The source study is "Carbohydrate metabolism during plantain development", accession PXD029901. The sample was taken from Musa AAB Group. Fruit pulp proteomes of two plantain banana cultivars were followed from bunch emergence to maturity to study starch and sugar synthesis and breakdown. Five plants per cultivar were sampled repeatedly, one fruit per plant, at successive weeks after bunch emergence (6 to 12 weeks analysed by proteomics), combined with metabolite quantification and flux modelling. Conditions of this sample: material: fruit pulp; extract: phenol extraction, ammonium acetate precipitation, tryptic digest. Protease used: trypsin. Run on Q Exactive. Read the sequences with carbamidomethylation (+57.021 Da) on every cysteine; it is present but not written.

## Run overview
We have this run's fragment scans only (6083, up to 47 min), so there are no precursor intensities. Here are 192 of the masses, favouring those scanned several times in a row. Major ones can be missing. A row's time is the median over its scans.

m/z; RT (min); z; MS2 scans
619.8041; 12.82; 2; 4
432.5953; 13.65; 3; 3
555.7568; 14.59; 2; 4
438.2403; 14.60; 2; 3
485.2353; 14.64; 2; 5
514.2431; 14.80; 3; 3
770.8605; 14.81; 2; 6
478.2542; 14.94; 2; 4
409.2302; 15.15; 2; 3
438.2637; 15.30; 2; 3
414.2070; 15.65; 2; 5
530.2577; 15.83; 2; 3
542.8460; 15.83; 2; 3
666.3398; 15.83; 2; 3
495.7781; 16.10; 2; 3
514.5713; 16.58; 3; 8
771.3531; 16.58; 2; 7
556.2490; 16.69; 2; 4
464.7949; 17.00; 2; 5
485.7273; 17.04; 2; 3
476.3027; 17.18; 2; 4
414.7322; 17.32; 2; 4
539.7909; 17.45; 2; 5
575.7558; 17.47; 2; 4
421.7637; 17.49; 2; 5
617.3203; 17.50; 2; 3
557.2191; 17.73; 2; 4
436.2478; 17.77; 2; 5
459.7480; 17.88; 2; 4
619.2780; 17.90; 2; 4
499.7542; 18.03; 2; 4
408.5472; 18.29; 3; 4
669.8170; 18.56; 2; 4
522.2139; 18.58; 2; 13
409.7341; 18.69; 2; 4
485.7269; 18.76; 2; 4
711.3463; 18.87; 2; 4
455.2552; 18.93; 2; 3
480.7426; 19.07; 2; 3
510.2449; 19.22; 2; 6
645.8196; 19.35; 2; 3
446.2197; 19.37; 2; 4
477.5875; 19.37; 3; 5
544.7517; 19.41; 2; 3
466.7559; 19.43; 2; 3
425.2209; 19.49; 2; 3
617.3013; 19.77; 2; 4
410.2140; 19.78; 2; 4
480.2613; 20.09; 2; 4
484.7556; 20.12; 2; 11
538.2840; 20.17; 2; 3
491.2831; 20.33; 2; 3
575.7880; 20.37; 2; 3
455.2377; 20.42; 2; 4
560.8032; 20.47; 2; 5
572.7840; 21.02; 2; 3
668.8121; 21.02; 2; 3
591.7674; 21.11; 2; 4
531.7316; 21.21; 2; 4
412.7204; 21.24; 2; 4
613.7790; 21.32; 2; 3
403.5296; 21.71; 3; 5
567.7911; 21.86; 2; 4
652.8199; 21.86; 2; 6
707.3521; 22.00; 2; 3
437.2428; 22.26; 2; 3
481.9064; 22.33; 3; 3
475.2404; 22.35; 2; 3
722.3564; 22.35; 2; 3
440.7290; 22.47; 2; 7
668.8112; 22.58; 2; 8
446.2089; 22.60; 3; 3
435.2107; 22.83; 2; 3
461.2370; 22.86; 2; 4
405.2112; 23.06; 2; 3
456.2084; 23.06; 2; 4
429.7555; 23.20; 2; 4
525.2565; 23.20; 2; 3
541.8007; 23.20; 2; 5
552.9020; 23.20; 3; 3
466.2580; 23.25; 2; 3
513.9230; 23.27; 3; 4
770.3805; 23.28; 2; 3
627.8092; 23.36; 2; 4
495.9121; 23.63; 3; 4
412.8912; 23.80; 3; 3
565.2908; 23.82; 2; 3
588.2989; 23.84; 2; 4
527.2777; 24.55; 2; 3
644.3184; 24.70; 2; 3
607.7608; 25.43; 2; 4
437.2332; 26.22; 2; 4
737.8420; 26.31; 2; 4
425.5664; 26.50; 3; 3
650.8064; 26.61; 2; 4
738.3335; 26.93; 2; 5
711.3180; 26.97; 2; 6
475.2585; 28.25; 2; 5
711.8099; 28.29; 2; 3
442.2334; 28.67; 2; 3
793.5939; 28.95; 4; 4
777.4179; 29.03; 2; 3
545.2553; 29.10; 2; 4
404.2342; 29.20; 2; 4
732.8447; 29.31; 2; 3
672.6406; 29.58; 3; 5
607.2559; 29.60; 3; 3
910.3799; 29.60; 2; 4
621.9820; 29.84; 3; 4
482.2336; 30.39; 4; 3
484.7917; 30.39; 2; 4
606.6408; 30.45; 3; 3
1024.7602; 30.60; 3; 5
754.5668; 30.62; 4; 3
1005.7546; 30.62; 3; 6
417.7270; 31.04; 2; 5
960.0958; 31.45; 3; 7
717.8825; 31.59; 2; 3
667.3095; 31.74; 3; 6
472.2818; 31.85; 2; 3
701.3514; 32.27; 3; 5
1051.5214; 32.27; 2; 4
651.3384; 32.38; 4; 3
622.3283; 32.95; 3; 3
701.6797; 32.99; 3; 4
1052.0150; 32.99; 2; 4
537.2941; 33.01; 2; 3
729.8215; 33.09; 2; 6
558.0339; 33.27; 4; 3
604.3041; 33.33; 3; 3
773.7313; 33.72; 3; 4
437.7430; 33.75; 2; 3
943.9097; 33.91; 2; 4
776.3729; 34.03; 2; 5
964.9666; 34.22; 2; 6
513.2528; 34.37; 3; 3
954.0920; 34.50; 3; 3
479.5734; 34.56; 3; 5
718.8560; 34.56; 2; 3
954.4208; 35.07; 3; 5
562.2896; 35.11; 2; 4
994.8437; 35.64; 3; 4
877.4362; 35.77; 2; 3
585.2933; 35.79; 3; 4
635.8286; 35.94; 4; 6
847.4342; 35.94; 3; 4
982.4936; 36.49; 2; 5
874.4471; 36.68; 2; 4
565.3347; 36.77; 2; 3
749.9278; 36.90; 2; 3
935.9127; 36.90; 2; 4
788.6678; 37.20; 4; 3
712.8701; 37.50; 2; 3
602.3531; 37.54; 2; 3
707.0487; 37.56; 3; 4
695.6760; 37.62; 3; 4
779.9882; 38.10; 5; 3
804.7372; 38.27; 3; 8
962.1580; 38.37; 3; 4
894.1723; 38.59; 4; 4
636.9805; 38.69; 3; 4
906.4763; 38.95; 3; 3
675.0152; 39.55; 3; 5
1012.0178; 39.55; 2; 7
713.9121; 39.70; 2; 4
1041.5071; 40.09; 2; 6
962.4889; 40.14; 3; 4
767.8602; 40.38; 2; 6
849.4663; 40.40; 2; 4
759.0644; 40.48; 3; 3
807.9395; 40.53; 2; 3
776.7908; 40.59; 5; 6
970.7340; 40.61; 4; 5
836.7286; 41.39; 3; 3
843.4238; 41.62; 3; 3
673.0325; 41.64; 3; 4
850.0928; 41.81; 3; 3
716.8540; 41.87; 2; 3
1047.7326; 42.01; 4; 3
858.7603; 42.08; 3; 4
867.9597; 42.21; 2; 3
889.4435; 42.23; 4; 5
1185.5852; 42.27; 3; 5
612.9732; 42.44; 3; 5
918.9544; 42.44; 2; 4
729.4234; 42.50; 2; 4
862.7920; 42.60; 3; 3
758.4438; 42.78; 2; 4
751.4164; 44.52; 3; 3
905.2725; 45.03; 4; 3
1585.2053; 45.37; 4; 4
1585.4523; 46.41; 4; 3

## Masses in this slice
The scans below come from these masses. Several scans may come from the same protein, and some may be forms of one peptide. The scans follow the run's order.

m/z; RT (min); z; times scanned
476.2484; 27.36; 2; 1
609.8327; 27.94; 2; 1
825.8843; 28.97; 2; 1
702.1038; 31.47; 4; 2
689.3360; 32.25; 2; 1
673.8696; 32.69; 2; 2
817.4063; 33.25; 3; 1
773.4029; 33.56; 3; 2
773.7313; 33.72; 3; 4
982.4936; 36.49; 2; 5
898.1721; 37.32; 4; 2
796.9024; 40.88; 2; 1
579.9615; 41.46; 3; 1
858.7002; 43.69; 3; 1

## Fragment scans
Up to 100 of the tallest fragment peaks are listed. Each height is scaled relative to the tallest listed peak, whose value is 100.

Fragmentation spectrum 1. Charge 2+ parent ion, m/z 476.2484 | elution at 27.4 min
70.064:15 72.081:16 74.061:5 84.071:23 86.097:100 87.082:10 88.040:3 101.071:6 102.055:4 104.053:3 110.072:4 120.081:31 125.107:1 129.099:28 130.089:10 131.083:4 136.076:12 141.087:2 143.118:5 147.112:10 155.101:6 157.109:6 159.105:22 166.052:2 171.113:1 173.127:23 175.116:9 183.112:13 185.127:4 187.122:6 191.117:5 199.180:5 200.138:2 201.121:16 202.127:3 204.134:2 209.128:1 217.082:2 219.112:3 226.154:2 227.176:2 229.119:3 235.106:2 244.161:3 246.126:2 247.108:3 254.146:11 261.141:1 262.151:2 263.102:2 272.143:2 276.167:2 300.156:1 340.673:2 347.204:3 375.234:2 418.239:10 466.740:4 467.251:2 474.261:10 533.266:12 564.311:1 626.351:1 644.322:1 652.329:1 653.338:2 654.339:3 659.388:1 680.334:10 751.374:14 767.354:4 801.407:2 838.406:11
Ranking:
1) LSAFDAATR (high)
Protein: Aconitate hydratase (GSMUA_24310.1, A0A804L2X0, Musa acuminata)
Explained peaks:
74.06 imm. T
86.10 imm. L/I
88.04 imm. D
120.08 imm. F
157.11 y1-H2O
173.13 a2
175.12 y1
183.11 b2-H2O
191.12 int. AF-CO
201.12 b2
202.13 b2 iso1
219.11 int. AF
235.11 int. FD-CO
254.15 b3-H2O
263.10 int. FD
276.17 y2
340.67 y6^2
347.20 y3
418.24 y4
467.25 precursor-H2O^2
533.27 y5
680.33 y6
751.37 y7
838.41 y8

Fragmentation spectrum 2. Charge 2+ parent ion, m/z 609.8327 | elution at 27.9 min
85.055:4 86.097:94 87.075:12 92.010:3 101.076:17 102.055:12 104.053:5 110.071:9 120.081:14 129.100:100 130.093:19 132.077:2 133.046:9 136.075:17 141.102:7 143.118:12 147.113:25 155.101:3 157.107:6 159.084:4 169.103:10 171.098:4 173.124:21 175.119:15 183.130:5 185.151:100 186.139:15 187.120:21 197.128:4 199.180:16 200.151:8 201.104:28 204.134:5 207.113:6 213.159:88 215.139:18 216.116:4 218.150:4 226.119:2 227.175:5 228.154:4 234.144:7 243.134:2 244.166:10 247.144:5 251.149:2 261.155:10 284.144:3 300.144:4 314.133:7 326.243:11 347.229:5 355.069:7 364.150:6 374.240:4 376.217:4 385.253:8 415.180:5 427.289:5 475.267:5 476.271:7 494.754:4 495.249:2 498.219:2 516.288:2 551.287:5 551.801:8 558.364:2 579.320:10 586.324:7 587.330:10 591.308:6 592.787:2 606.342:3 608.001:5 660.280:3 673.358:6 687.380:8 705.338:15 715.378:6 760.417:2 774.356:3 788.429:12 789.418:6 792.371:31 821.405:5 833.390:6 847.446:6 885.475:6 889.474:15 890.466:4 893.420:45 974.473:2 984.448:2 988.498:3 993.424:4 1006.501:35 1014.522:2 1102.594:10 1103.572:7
Ranking:
1) VLLTSGGDEISK (high)
Protein: (wild Malaysian banana) hypothetical protein (GSMUA_122890.1, A0A804IQB5, Musa acuminata)
Explained peaks:
86.10 imm. L/I
102.06 imm. E
147.11 y1
213.16 b2
234.14 y2
326.24 b3
347.23 y3
415.18 int. GDEI
427.29 b4
476.27 y4
494.75 y10-H2O^2
551.29 y11-H2O^2
705.34 y7
774.36 y8-H2O
792.37 y8
893.42 y9
988.50 y10-H2O
1006.50 y10

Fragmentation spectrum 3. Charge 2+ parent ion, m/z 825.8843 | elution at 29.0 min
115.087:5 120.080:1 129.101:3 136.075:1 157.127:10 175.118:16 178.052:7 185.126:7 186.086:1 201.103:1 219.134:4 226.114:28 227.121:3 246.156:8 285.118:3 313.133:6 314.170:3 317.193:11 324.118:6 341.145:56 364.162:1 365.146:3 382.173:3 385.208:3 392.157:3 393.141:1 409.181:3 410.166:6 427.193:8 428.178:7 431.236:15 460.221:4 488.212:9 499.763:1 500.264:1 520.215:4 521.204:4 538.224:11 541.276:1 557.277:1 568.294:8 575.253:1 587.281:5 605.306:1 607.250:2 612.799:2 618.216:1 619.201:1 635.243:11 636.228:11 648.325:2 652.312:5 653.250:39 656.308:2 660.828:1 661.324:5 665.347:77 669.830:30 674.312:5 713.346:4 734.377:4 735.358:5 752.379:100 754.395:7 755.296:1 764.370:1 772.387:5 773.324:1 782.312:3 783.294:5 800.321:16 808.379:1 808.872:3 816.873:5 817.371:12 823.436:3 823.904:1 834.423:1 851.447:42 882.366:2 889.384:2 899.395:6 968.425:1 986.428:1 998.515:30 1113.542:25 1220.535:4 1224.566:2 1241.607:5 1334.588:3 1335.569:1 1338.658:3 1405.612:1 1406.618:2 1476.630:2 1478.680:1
Ranking: unassigned

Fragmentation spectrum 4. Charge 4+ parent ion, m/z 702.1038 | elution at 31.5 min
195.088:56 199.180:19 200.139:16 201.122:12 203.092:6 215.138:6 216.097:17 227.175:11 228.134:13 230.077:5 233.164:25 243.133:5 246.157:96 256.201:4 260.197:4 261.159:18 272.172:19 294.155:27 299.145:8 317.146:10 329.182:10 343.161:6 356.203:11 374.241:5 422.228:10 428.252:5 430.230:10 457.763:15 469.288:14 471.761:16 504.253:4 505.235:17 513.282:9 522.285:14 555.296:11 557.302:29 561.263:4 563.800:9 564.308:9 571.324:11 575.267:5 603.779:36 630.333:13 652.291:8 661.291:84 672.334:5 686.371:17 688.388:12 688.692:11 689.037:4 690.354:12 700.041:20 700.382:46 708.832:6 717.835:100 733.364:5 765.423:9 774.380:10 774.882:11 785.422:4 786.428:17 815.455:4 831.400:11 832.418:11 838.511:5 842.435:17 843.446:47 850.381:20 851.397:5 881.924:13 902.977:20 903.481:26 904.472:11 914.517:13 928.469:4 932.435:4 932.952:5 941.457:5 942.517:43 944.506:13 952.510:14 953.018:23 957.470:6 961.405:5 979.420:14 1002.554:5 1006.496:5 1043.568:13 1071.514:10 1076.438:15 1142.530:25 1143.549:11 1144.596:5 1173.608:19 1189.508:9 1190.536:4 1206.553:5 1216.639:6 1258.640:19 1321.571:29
Ranking:
1) AAGRLPGYGVTTNIIN(+0.98)GGLECGKGSDAR (high)
Protein: chitinase (GSMUA_190570.1, A0A804IH58, Musa acuminata)
Explained peaks:
199.18 int. II-CO
200.14 int. NI-CO
201.12 int. VT
215.14 int. LE-CO
216.10 y4-NH3^2
227.18 int. II
228.13 int. NI
230.08 int. N(+0.98)GG
243.13 int. LE
246.16 y2
317.15 int. TTN
329.18 int. TNI
343.16 int. IN(+0.98)GG
356.20 b4
422.23 b9^2
430.23 int. TTNI
469.29 b5
471.76 b10^2
505.24 y5
513.28 b11-H2O^2
522.29 b11^2
563.80 b12-H2O^2
575.27 y11^2
603.78 y12^2
652.29 y13-H2O^2
661.29 y13^2
672.33 y7-H2O
686.37 b14^2
690.35 y7
708.83 y14-H2O^2
717.84 y14^2
774.38 y15^2
774.88 y15^2 iso1
786.43 b8
815.46 a9
831.40 y16^2
843.45 b9
850.38 y8
881.92 y17^2
914.52 a10
932.44 y18^2
942.52 b10
961.41 y9-H2O
979.42 y9
1043.57 b11
1144.60 b12
1189.51 y12-NH3
1206.55 y12
1258.64 b13
1321.57 y13

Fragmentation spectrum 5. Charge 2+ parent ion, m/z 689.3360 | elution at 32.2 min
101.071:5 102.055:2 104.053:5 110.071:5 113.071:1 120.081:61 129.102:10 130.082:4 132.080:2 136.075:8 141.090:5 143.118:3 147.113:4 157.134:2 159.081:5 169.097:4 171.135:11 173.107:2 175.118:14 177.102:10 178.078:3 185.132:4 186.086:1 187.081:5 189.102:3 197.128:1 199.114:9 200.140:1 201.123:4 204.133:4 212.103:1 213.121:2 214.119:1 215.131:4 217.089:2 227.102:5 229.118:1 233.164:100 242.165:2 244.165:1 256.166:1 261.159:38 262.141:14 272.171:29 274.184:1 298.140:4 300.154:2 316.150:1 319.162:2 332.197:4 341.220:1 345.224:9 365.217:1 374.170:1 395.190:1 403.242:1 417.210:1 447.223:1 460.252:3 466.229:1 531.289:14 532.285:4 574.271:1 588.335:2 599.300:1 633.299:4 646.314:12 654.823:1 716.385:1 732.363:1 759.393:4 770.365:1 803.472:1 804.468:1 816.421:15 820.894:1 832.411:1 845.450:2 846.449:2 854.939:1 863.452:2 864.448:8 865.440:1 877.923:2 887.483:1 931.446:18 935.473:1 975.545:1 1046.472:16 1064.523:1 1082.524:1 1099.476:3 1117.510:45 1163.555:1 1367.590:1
Ranking: no peptide assigned

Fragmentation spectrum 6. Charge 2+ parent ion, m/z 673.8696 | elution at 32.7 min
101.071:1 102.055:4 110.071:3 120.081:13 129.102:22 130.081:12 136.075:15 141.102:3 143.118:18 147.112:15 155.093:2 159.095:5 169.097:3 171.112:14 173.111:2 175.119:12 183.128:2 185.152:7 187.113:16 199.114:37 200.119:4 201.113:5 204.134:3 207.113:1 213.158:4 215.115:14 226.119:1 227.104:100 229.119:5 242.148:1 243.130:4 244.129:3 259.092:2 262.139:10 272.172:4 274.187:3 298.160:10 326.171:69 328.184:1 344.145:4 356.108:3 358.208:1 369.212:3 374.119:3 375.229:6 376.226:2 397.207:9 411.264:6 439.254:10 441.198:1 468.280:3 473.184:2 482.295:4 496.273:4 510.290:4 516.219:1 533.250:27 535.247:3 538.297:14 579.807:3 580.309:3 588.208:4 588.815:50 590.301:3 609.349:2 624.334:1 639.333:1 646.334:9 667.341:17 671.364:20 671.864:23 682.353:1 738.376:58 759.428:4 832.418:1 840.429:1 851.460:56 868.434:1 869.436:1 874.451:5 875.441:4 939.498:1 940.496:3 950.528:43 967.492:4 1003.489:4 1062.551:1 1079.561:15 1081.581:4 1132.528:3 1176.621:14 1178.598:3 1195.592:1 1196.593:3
Ranking: unidentified

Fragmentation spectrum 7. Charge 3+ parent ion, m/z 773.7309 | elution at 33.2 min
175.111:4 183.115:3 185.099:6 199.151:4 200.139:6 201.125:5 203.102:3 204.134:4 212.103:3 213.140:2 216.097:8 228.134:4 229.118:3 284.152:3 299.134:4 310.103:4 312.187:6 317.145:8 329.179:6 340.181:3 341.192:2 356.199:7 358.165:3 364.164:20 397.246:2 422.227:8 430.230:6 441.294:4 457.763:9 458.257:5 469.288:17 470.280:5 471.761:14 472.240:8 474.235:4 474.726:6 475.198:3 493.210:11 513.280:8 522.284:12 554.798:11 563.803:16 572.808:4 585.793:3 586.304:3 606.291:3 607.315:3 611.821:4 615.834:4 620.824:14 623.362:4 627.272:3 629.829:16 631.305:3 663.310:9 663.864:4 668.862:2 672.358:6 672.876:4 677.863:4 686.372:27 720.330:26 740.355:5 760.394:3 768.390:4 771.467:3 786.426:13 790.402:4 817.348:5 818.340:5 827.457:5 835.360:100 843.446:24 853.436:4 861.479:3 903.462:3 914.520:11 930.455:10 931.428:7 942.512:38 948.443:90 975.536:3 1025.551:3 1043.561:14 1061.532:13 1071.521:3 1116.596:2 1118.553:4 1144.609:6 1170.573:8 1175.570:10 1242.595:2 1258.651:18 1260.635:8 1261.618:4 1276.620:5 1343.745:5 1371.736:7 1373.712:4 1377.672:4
Against scan 4, this peptide measures about 486.22 Da lighter. Recurring here: that scan's b9^2, b10, b10^2, b11, b11^2, b12, b13 and b14^2. Moved by the same mass: scan 4's y7 to 204.13 (y2 here), y8 to 364.16 (y3 here), y9 to 493.21 (y4 here), y12 to 720.33 (y7 here), y13 to 835.36 (y8 here).
Ranking:
1) AAGRLPGYGVTTNIIN(+0.98)GGLECGK (high)
Protein: chitinase (GSMUA_190570.1, A0A804IH58, Musa acuminata)
Explained peaks:
200.14 int. NI-CO
201.13 int. VT
203.10 int. TT
204.13 y2
216.10 int. TN
228.13 int. NI
229.12 int. IN(+0.98)
299.13 int. TTN-H2O
312.19 b7^2
317.15 int. TTN
329.18 int. TNI
356.20 b4
364.16 y3
422.23 b9^2
430.23 int. TTNI
441.29 a5
469.29 b5
471.76 b10^2
474.24 int. PGYGV
474.73 y9^2
475.20 y4-H2O
493.21 y4
513.28 b11-H2O^2
522.28 b11^2
563.80 b12-H2O^2
572.81 b12^2
606.29 y5
620.82 b13-H2O^2
623.36 b7
629.83 b13^2
663.31 y6
677.86 b14-NH3^2
686.37 b14^2
720.33 y7
786.43 b8
817.35 y8-H2O
818.34 y8-NH3
835.36 y8
843.45 b9
914.52 a10
942.51 b10
948.44 y9
1025.55 b11-H2O
1043.56 b11
1061.53 y10
1144.61 b12
1175.57 y11
1258.65 b13
1276.62 y12
1343.75 a14
1371.74 b14
1377.67 y13

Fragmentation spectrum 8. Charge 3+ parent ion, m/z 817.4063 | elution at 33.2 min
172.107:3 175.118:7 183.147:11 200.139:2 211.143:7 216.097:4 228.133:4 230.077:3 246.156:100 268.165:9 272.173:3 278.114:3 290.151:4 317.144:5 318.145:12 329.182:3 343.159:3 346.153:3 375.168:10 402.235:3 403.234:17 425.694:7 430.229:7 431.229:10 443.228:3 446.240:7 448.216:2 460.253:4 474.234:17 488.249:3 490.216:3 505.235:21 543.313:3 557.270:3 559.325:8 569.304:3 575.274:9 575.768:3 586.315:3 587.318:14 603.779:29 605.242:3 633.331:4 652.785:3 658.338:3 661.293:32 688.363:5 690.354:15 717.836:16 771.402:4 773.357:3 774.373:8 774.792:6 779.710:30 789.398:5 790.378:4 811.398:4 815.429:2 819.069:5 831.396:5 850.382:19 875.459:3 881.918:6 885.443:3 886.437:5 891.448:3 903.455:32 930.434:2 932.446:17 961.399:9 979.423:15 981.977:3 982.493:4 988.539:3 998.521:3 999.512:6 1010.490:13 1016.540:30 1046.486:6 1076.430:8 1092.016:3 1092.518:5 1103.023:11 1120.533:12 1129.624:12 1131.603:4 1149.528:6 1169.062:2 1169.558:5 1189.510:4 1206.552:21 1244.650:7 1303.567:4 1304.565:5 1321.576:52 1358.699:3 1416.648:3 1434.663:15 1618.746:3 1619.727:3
Compared with scan 4, the neutral mass is about 355.19 Da lighter. Shared peaks include scan 4's y12^2, y13, y13^2, y14^2, y15^2, y16^2, y17^2 and y18^2. Shifted by that mass: scan 4's b8 to 431.23 (b4 here), b9 to 488.25 (b5 here), b10 to 587.32 (b6 here), b11 to 688.36 (b7 here), b13 to 903.46 (b9 here).
Ranking:
1) LPGYGVTTNIIN(+0.98)GGLECGKGSDAR (high)
Protein: chitinase (GSMUA_190570.1, A0A804IH58, Musa acuminata)
Explained peaks:
175.12 y1
183.15 a2
200.14 int. NI-CO
211.14 b2
216.10 y4-NH3^2
228.13 int. NI
230.08 int. N(+0.98)GG
246.16 y2
268.17 b3
278.11 int. GYG
317.14 int. TTN
318.15 int. PGY
329.18 int. TNI
343.16 int. IN(+0.98)GG
346.15 int. CGK
375.17 int. PGYG
403.23 a4
425.69 y8^2
430.23 int. TTNI
431.23 b4
448.22 y4
460.25 a5
474.23 int. PGYGV
488.25 b5
490.22 y9^2
505.24 y5
559.33 a6
569.30 b6-H2O
575.27 y11^2
587.32 b6
603.78 y12^2
633.33 y6
652.79 y13-NH3^2
661.29 y13^2
688.36 b7
690.35 y7
717.84 y14^2
771.40 b8-H2O
774.37 y15^2
779.71 y23^3
811.40 precursor-H2O^3
831.40 y16^2
850.38 y8
875.46 a9
881.92 y17^2
885.44 b9-H2O
886.44 b9-NH3
903.46 b9
932.45 y18^2
979.42 y9
981.98 y19^2
988.54 a10
998.52 b10-H2O
999.51 b10-NH3
1010.49 y20^2
1016.54 b10
1092.02 y21^2
1092.52 y10
1103.02 b22^2
1120.53 y22^2
1129.62 b11
1149.53 y11
1169.06 y23^2
1169.56 y23^2 iso1
1206.55 y12
1244.65 b12
1303.57 y13-H2O
1304.57 y13-H2O iso1
1321.58 y13
1358.70 b14
1416.65 y14-H2O
1434.66 y14

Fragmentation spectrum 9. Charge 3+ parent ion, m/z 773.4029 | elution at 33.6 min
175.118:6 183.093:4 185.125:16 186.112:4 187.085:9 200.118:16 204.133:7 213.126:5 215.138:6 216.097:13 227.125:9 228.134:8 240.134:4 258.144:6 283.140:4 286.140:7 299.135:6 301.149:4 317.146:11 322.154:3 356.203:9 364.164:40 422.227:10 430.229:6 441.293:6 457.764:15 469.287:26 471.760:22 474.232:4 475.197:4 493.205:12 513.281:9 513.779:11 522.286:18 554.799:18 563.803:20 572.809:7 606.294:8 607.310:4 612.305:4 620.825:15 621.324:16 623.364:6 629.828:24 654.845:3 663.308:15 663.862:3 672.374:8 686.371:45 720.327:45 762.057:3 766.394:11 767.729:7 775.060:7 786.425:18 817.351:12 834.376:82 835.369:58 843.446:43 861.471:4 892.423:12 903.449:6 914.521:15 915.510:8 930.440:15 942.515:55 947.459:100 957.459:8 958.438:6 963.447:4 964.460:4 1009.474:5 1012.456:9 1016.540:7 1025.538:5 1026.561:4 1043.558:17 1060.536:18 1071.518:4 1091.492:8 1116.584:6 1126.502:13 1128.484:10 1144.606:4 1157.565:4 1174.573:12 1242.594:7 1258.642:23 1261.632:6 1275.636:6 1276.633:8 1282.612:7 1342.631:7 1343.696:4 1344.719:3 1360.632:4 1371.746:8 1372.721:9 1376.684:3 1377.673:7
Against scan 7, this peptide measures about 0.98 Da lighter. The peaks in common include scan 7's b14, b14^2, y2, y3, y4, y5, y6 and y7. Moved by the same mass, divided by the ion's charge: scan 7's y8 to 834.38, y9 to 947.46, y9^2 to 474.23, y10 to 1060.54, y11 to 1174.57.
Ranking:
1) AAGRLPGYGVTTNIINGGLECGK (high)
Protein: chitinase (GSMUA_190570.1, A0A804IH58, Musa acuminata)
Explained peaks:
204.13 y2
216.10 int. TN
228.13 int. NI
240.13 int. GVT-H2O
258.14 int. GVT
299.14 int. TTN-H2O
317.15 int. TTN
356.20 b4
364.16 y3
422.23 b9^2
430.23 int. TTNI
441.29 a5
469.29 b5
471.76 b10^2
474.23 y9^2
475.20 y4-H2O
493.21 y4
513.28 b11-H2O^2
513.78 b11-NH3^2
522.29 b11^2
563.80 b12-H2O^2
572.81 b12^2
606.29 y5
620.83 b13-H2O^2
621.32 b13-NH3^2
623.36 b7
629.83 b13^2
663.31 y6
686.37 b14^2
720.33 y7
767.73 precursor-NH3^3
786.43 b8
817.35 y8-NH3
834.38 y8
843.45 b9
914.52 a10
930.44 y9-NH3
942.52 b10
947.46 y9
1025.54 b11-H2O
1043.56 b11
1060.54 y10
1144.61 b12
1157.57 y11-NH3
1174.57 y11
1258.64 b13
1275.64 y12
1276.63 y12 iso1
1371.75 b14
1376.68 y13

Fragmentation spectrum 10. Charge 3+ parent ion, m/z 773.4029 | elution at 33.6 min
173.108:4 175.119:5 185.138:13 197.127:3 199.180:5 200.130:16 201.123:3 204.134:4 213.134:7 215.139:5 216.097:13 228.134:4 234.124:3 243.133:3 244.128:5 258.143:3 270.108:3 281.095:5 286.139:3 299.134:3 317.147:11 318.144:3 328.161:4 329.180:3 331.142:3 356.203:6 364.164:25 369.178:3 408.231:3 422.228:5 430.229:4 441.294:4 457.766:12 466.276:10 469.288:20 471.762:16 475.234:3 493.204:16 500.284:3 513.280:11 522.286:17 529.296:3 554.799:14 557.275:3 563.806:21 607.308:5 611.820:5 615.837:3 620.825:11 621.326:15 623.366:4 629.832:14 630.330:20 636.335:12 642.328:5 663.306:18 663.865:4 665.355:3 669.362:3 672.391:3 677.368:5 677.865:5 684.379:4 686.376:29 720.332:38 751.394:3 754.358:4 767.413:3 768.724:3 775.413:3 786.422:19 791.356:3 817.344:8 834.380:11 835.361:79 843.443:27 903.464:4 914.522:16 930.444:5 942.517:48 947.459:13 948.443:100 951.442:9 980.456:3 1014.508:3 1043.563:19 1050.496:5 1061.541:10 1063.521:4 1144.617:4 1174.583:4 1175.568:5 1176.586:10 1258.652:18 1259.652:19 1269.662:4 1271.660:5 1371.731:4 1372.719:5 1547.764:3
Same precursor as scan 9 and at about the same time. The peaks in common include scan 9's y2, y3, y4, y6, y7, y8, y9 and y11.
Ranking:
1) AAGRLPGYGVTTNIINGGLECGK (high)
Protein: chitinase (GSMUA_190570.1, A0A804IH58, Musa acuminata)
Explained peaks:
201.12 int. VT
204.13 y2
215.14 int. LE-CO
216.10 int. TN
228.13 int. NI
243.13 int. LE
258.14 int. GVT
299.13 int. TTN-H2O
317.15 int. TTN
318.14 int. PGY
329.18 int. TNI
356.20 b4
364.16 y3
422.23 b9^2
430.23 int. TTNI
441.29 a5
469.29 b5
471.76 b10^2
493.20 y4
513.28 b11-H2O^2
522.29 b11^2
563.81 b12-H2O^2
620.83 b13-H2O^2
621.33 b13-NH3^2
623.37 b7
629.83 b13^2
630.33 b13^2 iso1
663.31 y6
677.37 b14-H2O^2
677.87 b14-NH3^2
686.38 b14^2
720.33 y7
767.41 precursor-H2O^3
786.42 b8
817.34 y8-NH3
834.38 y8
843.44 b9
914.52 a10
930.44 y9-NH3
942.52 b10
947.46 y9
1043.56 b11
1144.62 b12
1174.58 y11
1258.65 b13
1259.65 b13 iso1
1371.73 b14

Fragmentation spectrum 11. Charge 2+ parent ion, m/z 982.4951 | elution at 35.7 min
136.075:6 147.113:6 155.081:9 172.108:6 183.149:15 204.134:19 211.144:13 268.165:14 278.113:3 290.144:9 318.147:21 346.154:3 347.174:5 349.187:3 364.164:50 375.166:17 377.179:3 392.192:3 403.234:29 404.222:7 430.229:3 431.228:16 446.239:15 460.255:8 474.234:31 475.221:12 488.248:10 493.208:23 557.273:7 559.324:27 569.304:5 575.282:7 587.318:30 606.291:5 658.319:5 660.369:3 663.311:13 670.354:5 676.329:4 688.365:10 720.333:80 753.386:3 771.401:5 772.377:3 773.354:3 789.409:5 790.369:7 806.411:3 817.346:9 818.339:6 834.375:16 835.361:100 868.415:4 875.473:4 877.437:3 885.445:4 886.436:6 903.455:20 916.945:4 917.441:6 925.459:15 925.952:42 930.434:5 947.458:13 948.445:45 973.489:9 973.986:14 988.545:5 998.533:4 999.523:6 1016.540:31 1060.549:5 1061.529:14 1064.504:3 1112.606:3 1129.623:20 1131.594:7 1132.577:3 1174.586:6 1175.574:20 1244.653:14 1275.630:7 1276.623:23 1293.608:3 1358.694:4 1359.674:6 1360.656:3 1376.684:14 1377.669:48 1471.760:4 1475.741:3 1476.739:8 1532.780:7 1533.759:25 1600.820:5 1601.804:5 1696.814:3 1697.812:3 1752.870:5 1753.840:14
Against scan 7, the neutral mass is about 355.20 Da lighter. The peaks in common include that scan's y6, y7, y8, y9, y10, y11, y12 and y13. Shifted by that mass: that scan's b7 to 268.17 (b3 here), b8 to 431.23 (b4 here), b9 to 488.25 (b5 here), b10 to 587.32 (b6 here), b11 to 688.37 (b7 here).
Ranking:
1) LPGYGVTTNIIN(+0.98)GGLECGK (high)
Protein: chitinase (GSMUA_190570.1, A0A804IH58, Musa acuminata)
Explained peaks:
136.08 imm. Y
147.11 y1
155.08 int. PG
183.15 a2
204.13 y2
211.14 b2
268.17 b3
278.11 int. GYG
318.15 int. PGY
346.15 y3-H2O
364.16 y3
375.17 int. PGYG
377.18 int. GYGV
403.23 a4
430.23 int. TTNI
431.23 b4
460.26 a5
474.23 int. PGYGV
488.25 b5
493.21 y4
559.32 a6
569.30 b6-H2O
575.28 int. PGYGVT
587.32 b6
606.29 y5
660.37 a7
663.31 y6
670.35 b7-H2O
688.37 b7
720.33 y7
771.40 b8-H2O
789.41 b8
817.35 y8-H2O
818.34 y8-NH3
835.36 y8
868.42 y17-H2O^2
885.45 b9-H2O
886.44 b9-NH3
903.46 b9
916.95 y18-H2O^2
917.44 y18-NH3^2
925.95 y18^2
930.43 y9-H2O
948.45 y9
973.49 precursor-H2O^2
973.99 precursor-NH3^2
988.55 a10
998.53 b10-H2O
999.52 b10-NH3
1016.54 b10
1061.53 y10
1112.61 b11-NH3
1129.62 b11
1175.57 y11
1244.65 b12
1276.62 y12
1358.69 b14
1377.67 y13
1476.74 y14
1533.76 y15
1600.82 b16
1696.81 y16
1697.81 y16 iso1
1753.84 y17

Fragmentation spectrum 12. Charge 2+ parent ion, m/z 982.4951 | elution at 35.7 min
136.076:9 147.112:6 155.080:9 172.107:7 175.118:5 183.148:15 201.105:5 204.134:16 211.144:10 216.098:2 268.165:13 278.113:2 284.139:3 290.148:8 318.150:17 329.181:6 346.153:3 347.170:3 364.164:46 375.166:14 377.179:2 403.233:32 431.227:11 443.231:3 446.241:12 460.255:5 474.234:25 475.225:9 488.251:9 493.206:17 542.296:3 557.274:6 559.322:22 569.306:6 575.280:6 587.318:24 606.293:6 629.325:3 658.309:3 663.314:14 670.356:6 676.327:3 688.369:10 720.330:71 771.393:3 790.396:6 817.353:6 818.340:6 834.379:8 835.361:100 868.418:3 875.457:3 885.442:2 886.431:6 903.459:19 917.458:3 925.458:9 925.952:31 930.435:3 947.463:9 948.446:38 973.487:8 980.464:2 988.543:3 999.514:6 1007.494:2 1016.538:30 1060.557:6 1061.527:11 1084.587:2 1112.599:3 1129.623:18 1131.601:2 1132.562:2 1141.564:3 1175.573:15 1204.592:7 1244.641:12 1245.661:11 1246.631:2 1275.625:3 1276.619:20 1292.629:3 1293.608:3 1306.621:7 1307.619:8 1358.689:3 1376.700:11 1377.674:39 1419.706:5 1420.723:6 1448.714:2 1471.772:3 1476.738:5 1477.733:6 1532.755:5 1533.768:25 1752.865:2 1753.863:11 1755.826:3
Same precursor as scan 11 and at about the same time. The peaks in common include scan 11's y10, y11, y12, y13, y14, y15, y17 and y18^2.
Ranking:
1) LPGYGVTTNIIN(+0.98)GGLECGK (high)
Protein: chitinase (GSMUA_190570.1, A0A804IH58, Musa acuminata)
Explained peaks:
136.08 imm. Y
147.11 y1
155.08 int. PG
183.15 a2
204.13 y2
211.14 b2
216.10 int. TN
268.17 b3
278.11 int. GYG
329.18 int. TNI
346.15 y3-H2O
364.16 y3
375.17 int. PGYG
377.18 int. GYGV
403.23 a4
431.23 b4
460.26 a5
474.23 int. PGYGV
488.25 b5
493.21 y4
559.32 a6
569.31 b6-H2O
575.28 int. PGYGVT
587.32 b6
606.29 y5
663.31 y6
670.36 b7-H2O
688.37 b7
720.33 y7
771.39 b8-H2O
817.35 y8-H2O
818.34 y8-NH3
835.36 y8
868.42 y17-H2O^2
875.46 a9
885.44 b9-H2O
886.43 b9-NH3
903.46 b9
925.95 y18^2
930.44 y9-H2O
948.45 y9
973.49 precursor-H2O^2
988.54 a10
999.51 b10-NH3
1016.54 b10
1061.53 y10
1112.60 b11-NH3
1129.62 b11
1175.57 y11
1244.64 b12
1276.62 y12
1358.69 b14
1377.67 y13
1471.77 b15
1476.74 y14
1477.73 y14 iso1
1533.77 y15
1753.86 y17

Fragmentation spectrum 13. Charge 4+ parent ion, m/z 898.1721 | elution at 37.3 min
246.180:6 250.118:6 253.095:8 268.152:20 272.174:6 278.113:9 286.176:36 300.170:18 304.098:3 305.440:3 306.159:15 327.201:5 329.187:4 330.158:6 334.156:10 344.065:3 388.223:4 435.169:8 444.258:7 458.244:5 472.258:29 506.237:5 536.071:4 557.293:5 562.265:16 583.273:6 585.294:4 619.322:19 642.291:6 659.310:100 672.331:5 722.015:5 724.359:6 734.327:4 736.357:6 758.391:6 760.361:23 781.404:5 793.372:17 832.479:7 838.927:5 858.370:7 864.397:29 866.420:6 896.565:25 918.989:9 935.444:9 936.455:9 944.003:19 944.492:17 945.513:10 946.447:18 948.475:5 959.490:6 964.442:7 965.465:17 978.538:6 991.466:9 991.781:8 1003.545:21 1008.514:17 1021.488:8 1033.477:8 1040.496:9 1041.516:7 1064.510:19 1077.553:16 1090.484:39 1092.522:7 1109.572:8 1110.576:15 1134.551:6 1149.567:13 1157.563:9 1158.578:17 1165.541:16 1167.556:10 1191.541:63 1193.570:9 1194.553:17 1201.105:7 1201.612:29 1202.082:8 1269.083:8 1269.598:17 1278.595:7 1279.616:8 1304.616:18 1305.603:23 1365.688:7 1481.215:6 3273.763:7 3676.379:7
Ranking:
1) TALWFWM(+15.99)TPQSPKPSCHDVITGSWTPSNADR (fairly high)
Protein: chitinase (GSMUA_190570.1, A0A804IH58, Musa acuminata)
Explained peaks:
286.18 b3
330.16 y6^2
435.17 int. WM(+15.99)T
444.26 a4
472.26 b4
562.27 y5
619.32 b5
642.29 y6-NH3
659.31 y6
760.36 y7
946.45 y8
1033.48 y9
1064.51 y19^2
1090.48 y10
1191.54 y11
1269.08 y23^2
1278.60 b10
1304.62 y12

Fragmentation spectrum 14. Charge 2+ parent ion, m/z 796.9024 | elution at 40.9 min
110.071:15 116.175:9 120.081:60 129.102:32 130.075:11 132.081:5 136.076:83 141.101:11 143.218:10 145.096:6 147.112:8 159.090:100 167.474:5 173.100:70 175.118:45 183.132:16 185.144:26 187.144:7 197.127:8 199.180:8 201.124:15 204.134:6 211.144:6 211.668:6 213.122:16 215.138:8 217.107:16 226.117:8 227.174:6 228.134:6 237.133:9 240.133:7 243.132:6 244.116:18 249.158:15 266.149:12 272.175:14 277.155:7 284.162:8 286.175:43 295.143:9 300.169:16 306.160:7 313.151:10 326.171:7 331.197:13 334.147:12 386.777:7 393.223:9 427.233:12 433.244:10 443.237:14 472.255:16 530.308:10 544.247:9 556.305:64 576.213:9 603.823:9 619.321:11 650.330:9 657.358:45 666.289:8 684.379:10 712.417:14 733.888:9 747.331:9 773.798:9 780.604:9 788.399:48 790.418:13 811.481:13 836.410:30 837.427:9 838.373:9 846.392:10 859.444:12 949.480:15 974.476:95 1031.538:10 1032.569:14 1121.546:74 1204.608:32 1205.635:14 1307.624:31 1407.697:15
Against scan 13, this peptide measures about 1996.87 Da lighter. Shared peaks include scan 13's b3, b4 and b5.
Ranking:
1) TALWFWMTPQSPK (high)
Protein: chitinase (GSMUA_190570.1, A0A804IH58, Musa acuminata)
Explained peaks:
120.08 imm. F
129.10 y1-H2O
145.10 a2
147.11 y1
159.09 imm. W
286.18 b3
313.15 int. PQS
331.20 y3
472.26 b4
556.31 y5
619.32 b5
657.36 y6
788.40 y7
974.48 y8
1121.55 y9
1307.62 y10

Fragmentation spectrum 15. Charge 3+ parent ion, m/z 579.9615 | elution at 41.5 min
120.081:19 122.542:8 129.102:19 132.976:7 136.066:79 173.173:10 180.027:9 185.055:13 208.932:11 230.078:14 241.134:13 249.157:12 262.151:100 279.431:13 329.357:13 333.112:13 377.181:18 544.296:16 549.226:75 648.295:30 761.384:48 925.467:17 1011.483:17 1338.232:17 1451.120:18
Ranking:
1) NDLASTVIYLVGDDSR (fairly high)
Protein: (wild Malaysian banana) hypothetical protein (GSMUA_122890.1, A0A804IQB5, Musa acuminata)
Explained peaks:
230.08 b2
262.15 y2
377.18 y3
549.23 y5
648.30 y6
761.38 y7

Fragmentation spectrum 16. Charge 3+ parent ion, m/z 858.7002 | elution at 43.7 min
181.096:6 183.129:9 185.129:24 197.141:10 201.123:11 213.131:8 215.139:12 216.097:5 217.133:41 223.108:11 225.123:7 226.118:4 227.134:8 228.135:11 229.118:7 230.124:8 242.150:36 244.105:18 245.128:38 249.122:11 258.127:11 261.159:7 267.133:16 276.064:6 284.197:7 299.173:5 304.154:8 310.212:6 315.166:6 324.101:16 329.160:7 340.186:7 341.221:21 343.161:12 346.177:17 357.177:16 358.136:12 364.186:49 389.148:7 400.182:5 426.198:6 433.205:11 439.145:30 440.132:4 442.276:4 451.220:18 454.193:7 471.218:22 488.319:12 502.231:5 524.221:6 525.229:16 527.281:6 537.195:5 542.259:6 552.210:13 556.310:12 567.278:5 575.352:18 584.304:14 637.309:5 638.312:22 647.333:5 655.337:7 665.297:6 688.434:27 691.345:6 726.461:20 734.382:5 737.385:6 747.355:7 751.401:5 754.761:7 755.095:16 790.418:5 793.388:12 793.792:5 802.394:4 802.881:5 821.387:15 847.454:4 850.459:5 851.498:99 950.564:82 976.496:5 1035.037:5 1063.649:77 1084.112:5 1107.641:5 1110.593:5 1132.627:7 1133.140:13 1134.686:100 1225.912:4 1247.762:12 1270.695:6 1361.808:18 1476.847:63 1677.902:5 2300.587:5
Ranking:
1) YCDLLGVSYGDNLDCYSQSPFT (fairly high)
Protein: chitinase (GSMUA_190570.1, A0A804IH58, Musa acuminata)
Explained peaks:
249.12 y2-H2O
267.13 y2
324.10 b2
346.18 y3-H2O
364.19 y3
433.21 y4-H2O
451.22 y4
524.22 a4
552.21 b4
665.30 b5
793.39 a7
821.39 b7

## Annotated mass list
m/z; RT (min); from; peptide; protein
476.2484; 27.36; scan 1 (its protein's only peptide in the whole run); LSAFDAATR; Aconitate hydratase (A0A804L2X0) (rests on one peptide)
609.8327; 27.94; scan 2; VLLTSGGDEISK; (wild Malaysian banana) hypothetical protein (A0A804IQB5)
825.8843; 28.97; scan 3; unassigned; -
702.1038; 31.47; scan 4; AAGRLPGYGVTTNIIN(+0.98)GGLECGKGSDAR; chitinase (A0A804IH58)
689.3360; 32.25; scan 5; unassigned; -
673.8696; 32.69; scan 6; unassigned; -
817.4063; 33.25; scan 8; LPGYGVTTNIIN(+0.98)GGLECGKGSDAR; chitinase (A0A804IH58)
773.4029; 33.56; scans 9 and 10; AAGRLPGYGVTTNIINGGLECGK; chitinase (A0A804IH58)
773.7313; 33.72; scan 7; AAGRLPGYGVTTNIIN(+0.98)GGLECGK; chitinase (A0A804IH58)
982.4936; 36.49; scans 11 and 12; LPGYGVTTNIIN(+0.98)GGLECGK; chitinase (A0A804IH58)
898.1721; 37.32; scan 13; TALWFWM(+15.99)TPQSPKPSCHDVITGSWTPSNADR; chitinase (A0A804IH58)
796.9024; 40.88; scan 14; TALWFWMTPQSPK; chitinase (A0A804IH58)
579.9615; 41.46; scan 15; NDLASTVIYLVGDDSR; (wild Malaysian banana) hypothetical protein (A0A804IQB5)
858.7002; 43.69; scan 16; YCDLLGVSYGDNLDCYSQSPFT; chitinase (A0A804IH58)

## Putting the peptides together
- Scans 2 and 15: 2 peptides of (wild Malaysian banana) hypothetical protein (GSMUA_122890.1, A0A804IQB5, Musa acuminata). These scans cover residues 8-19 and 227-242 of its 266 residues.
- Scans 4, 7, 8, 9, 10, 11, 12, 13, 14 and 16: 7 peptides of chitinase (GSMUA_190570.1, A0A804IH58, Musa acuminata). These scans cover residues 225-283 and 294-315 of its 315 residues.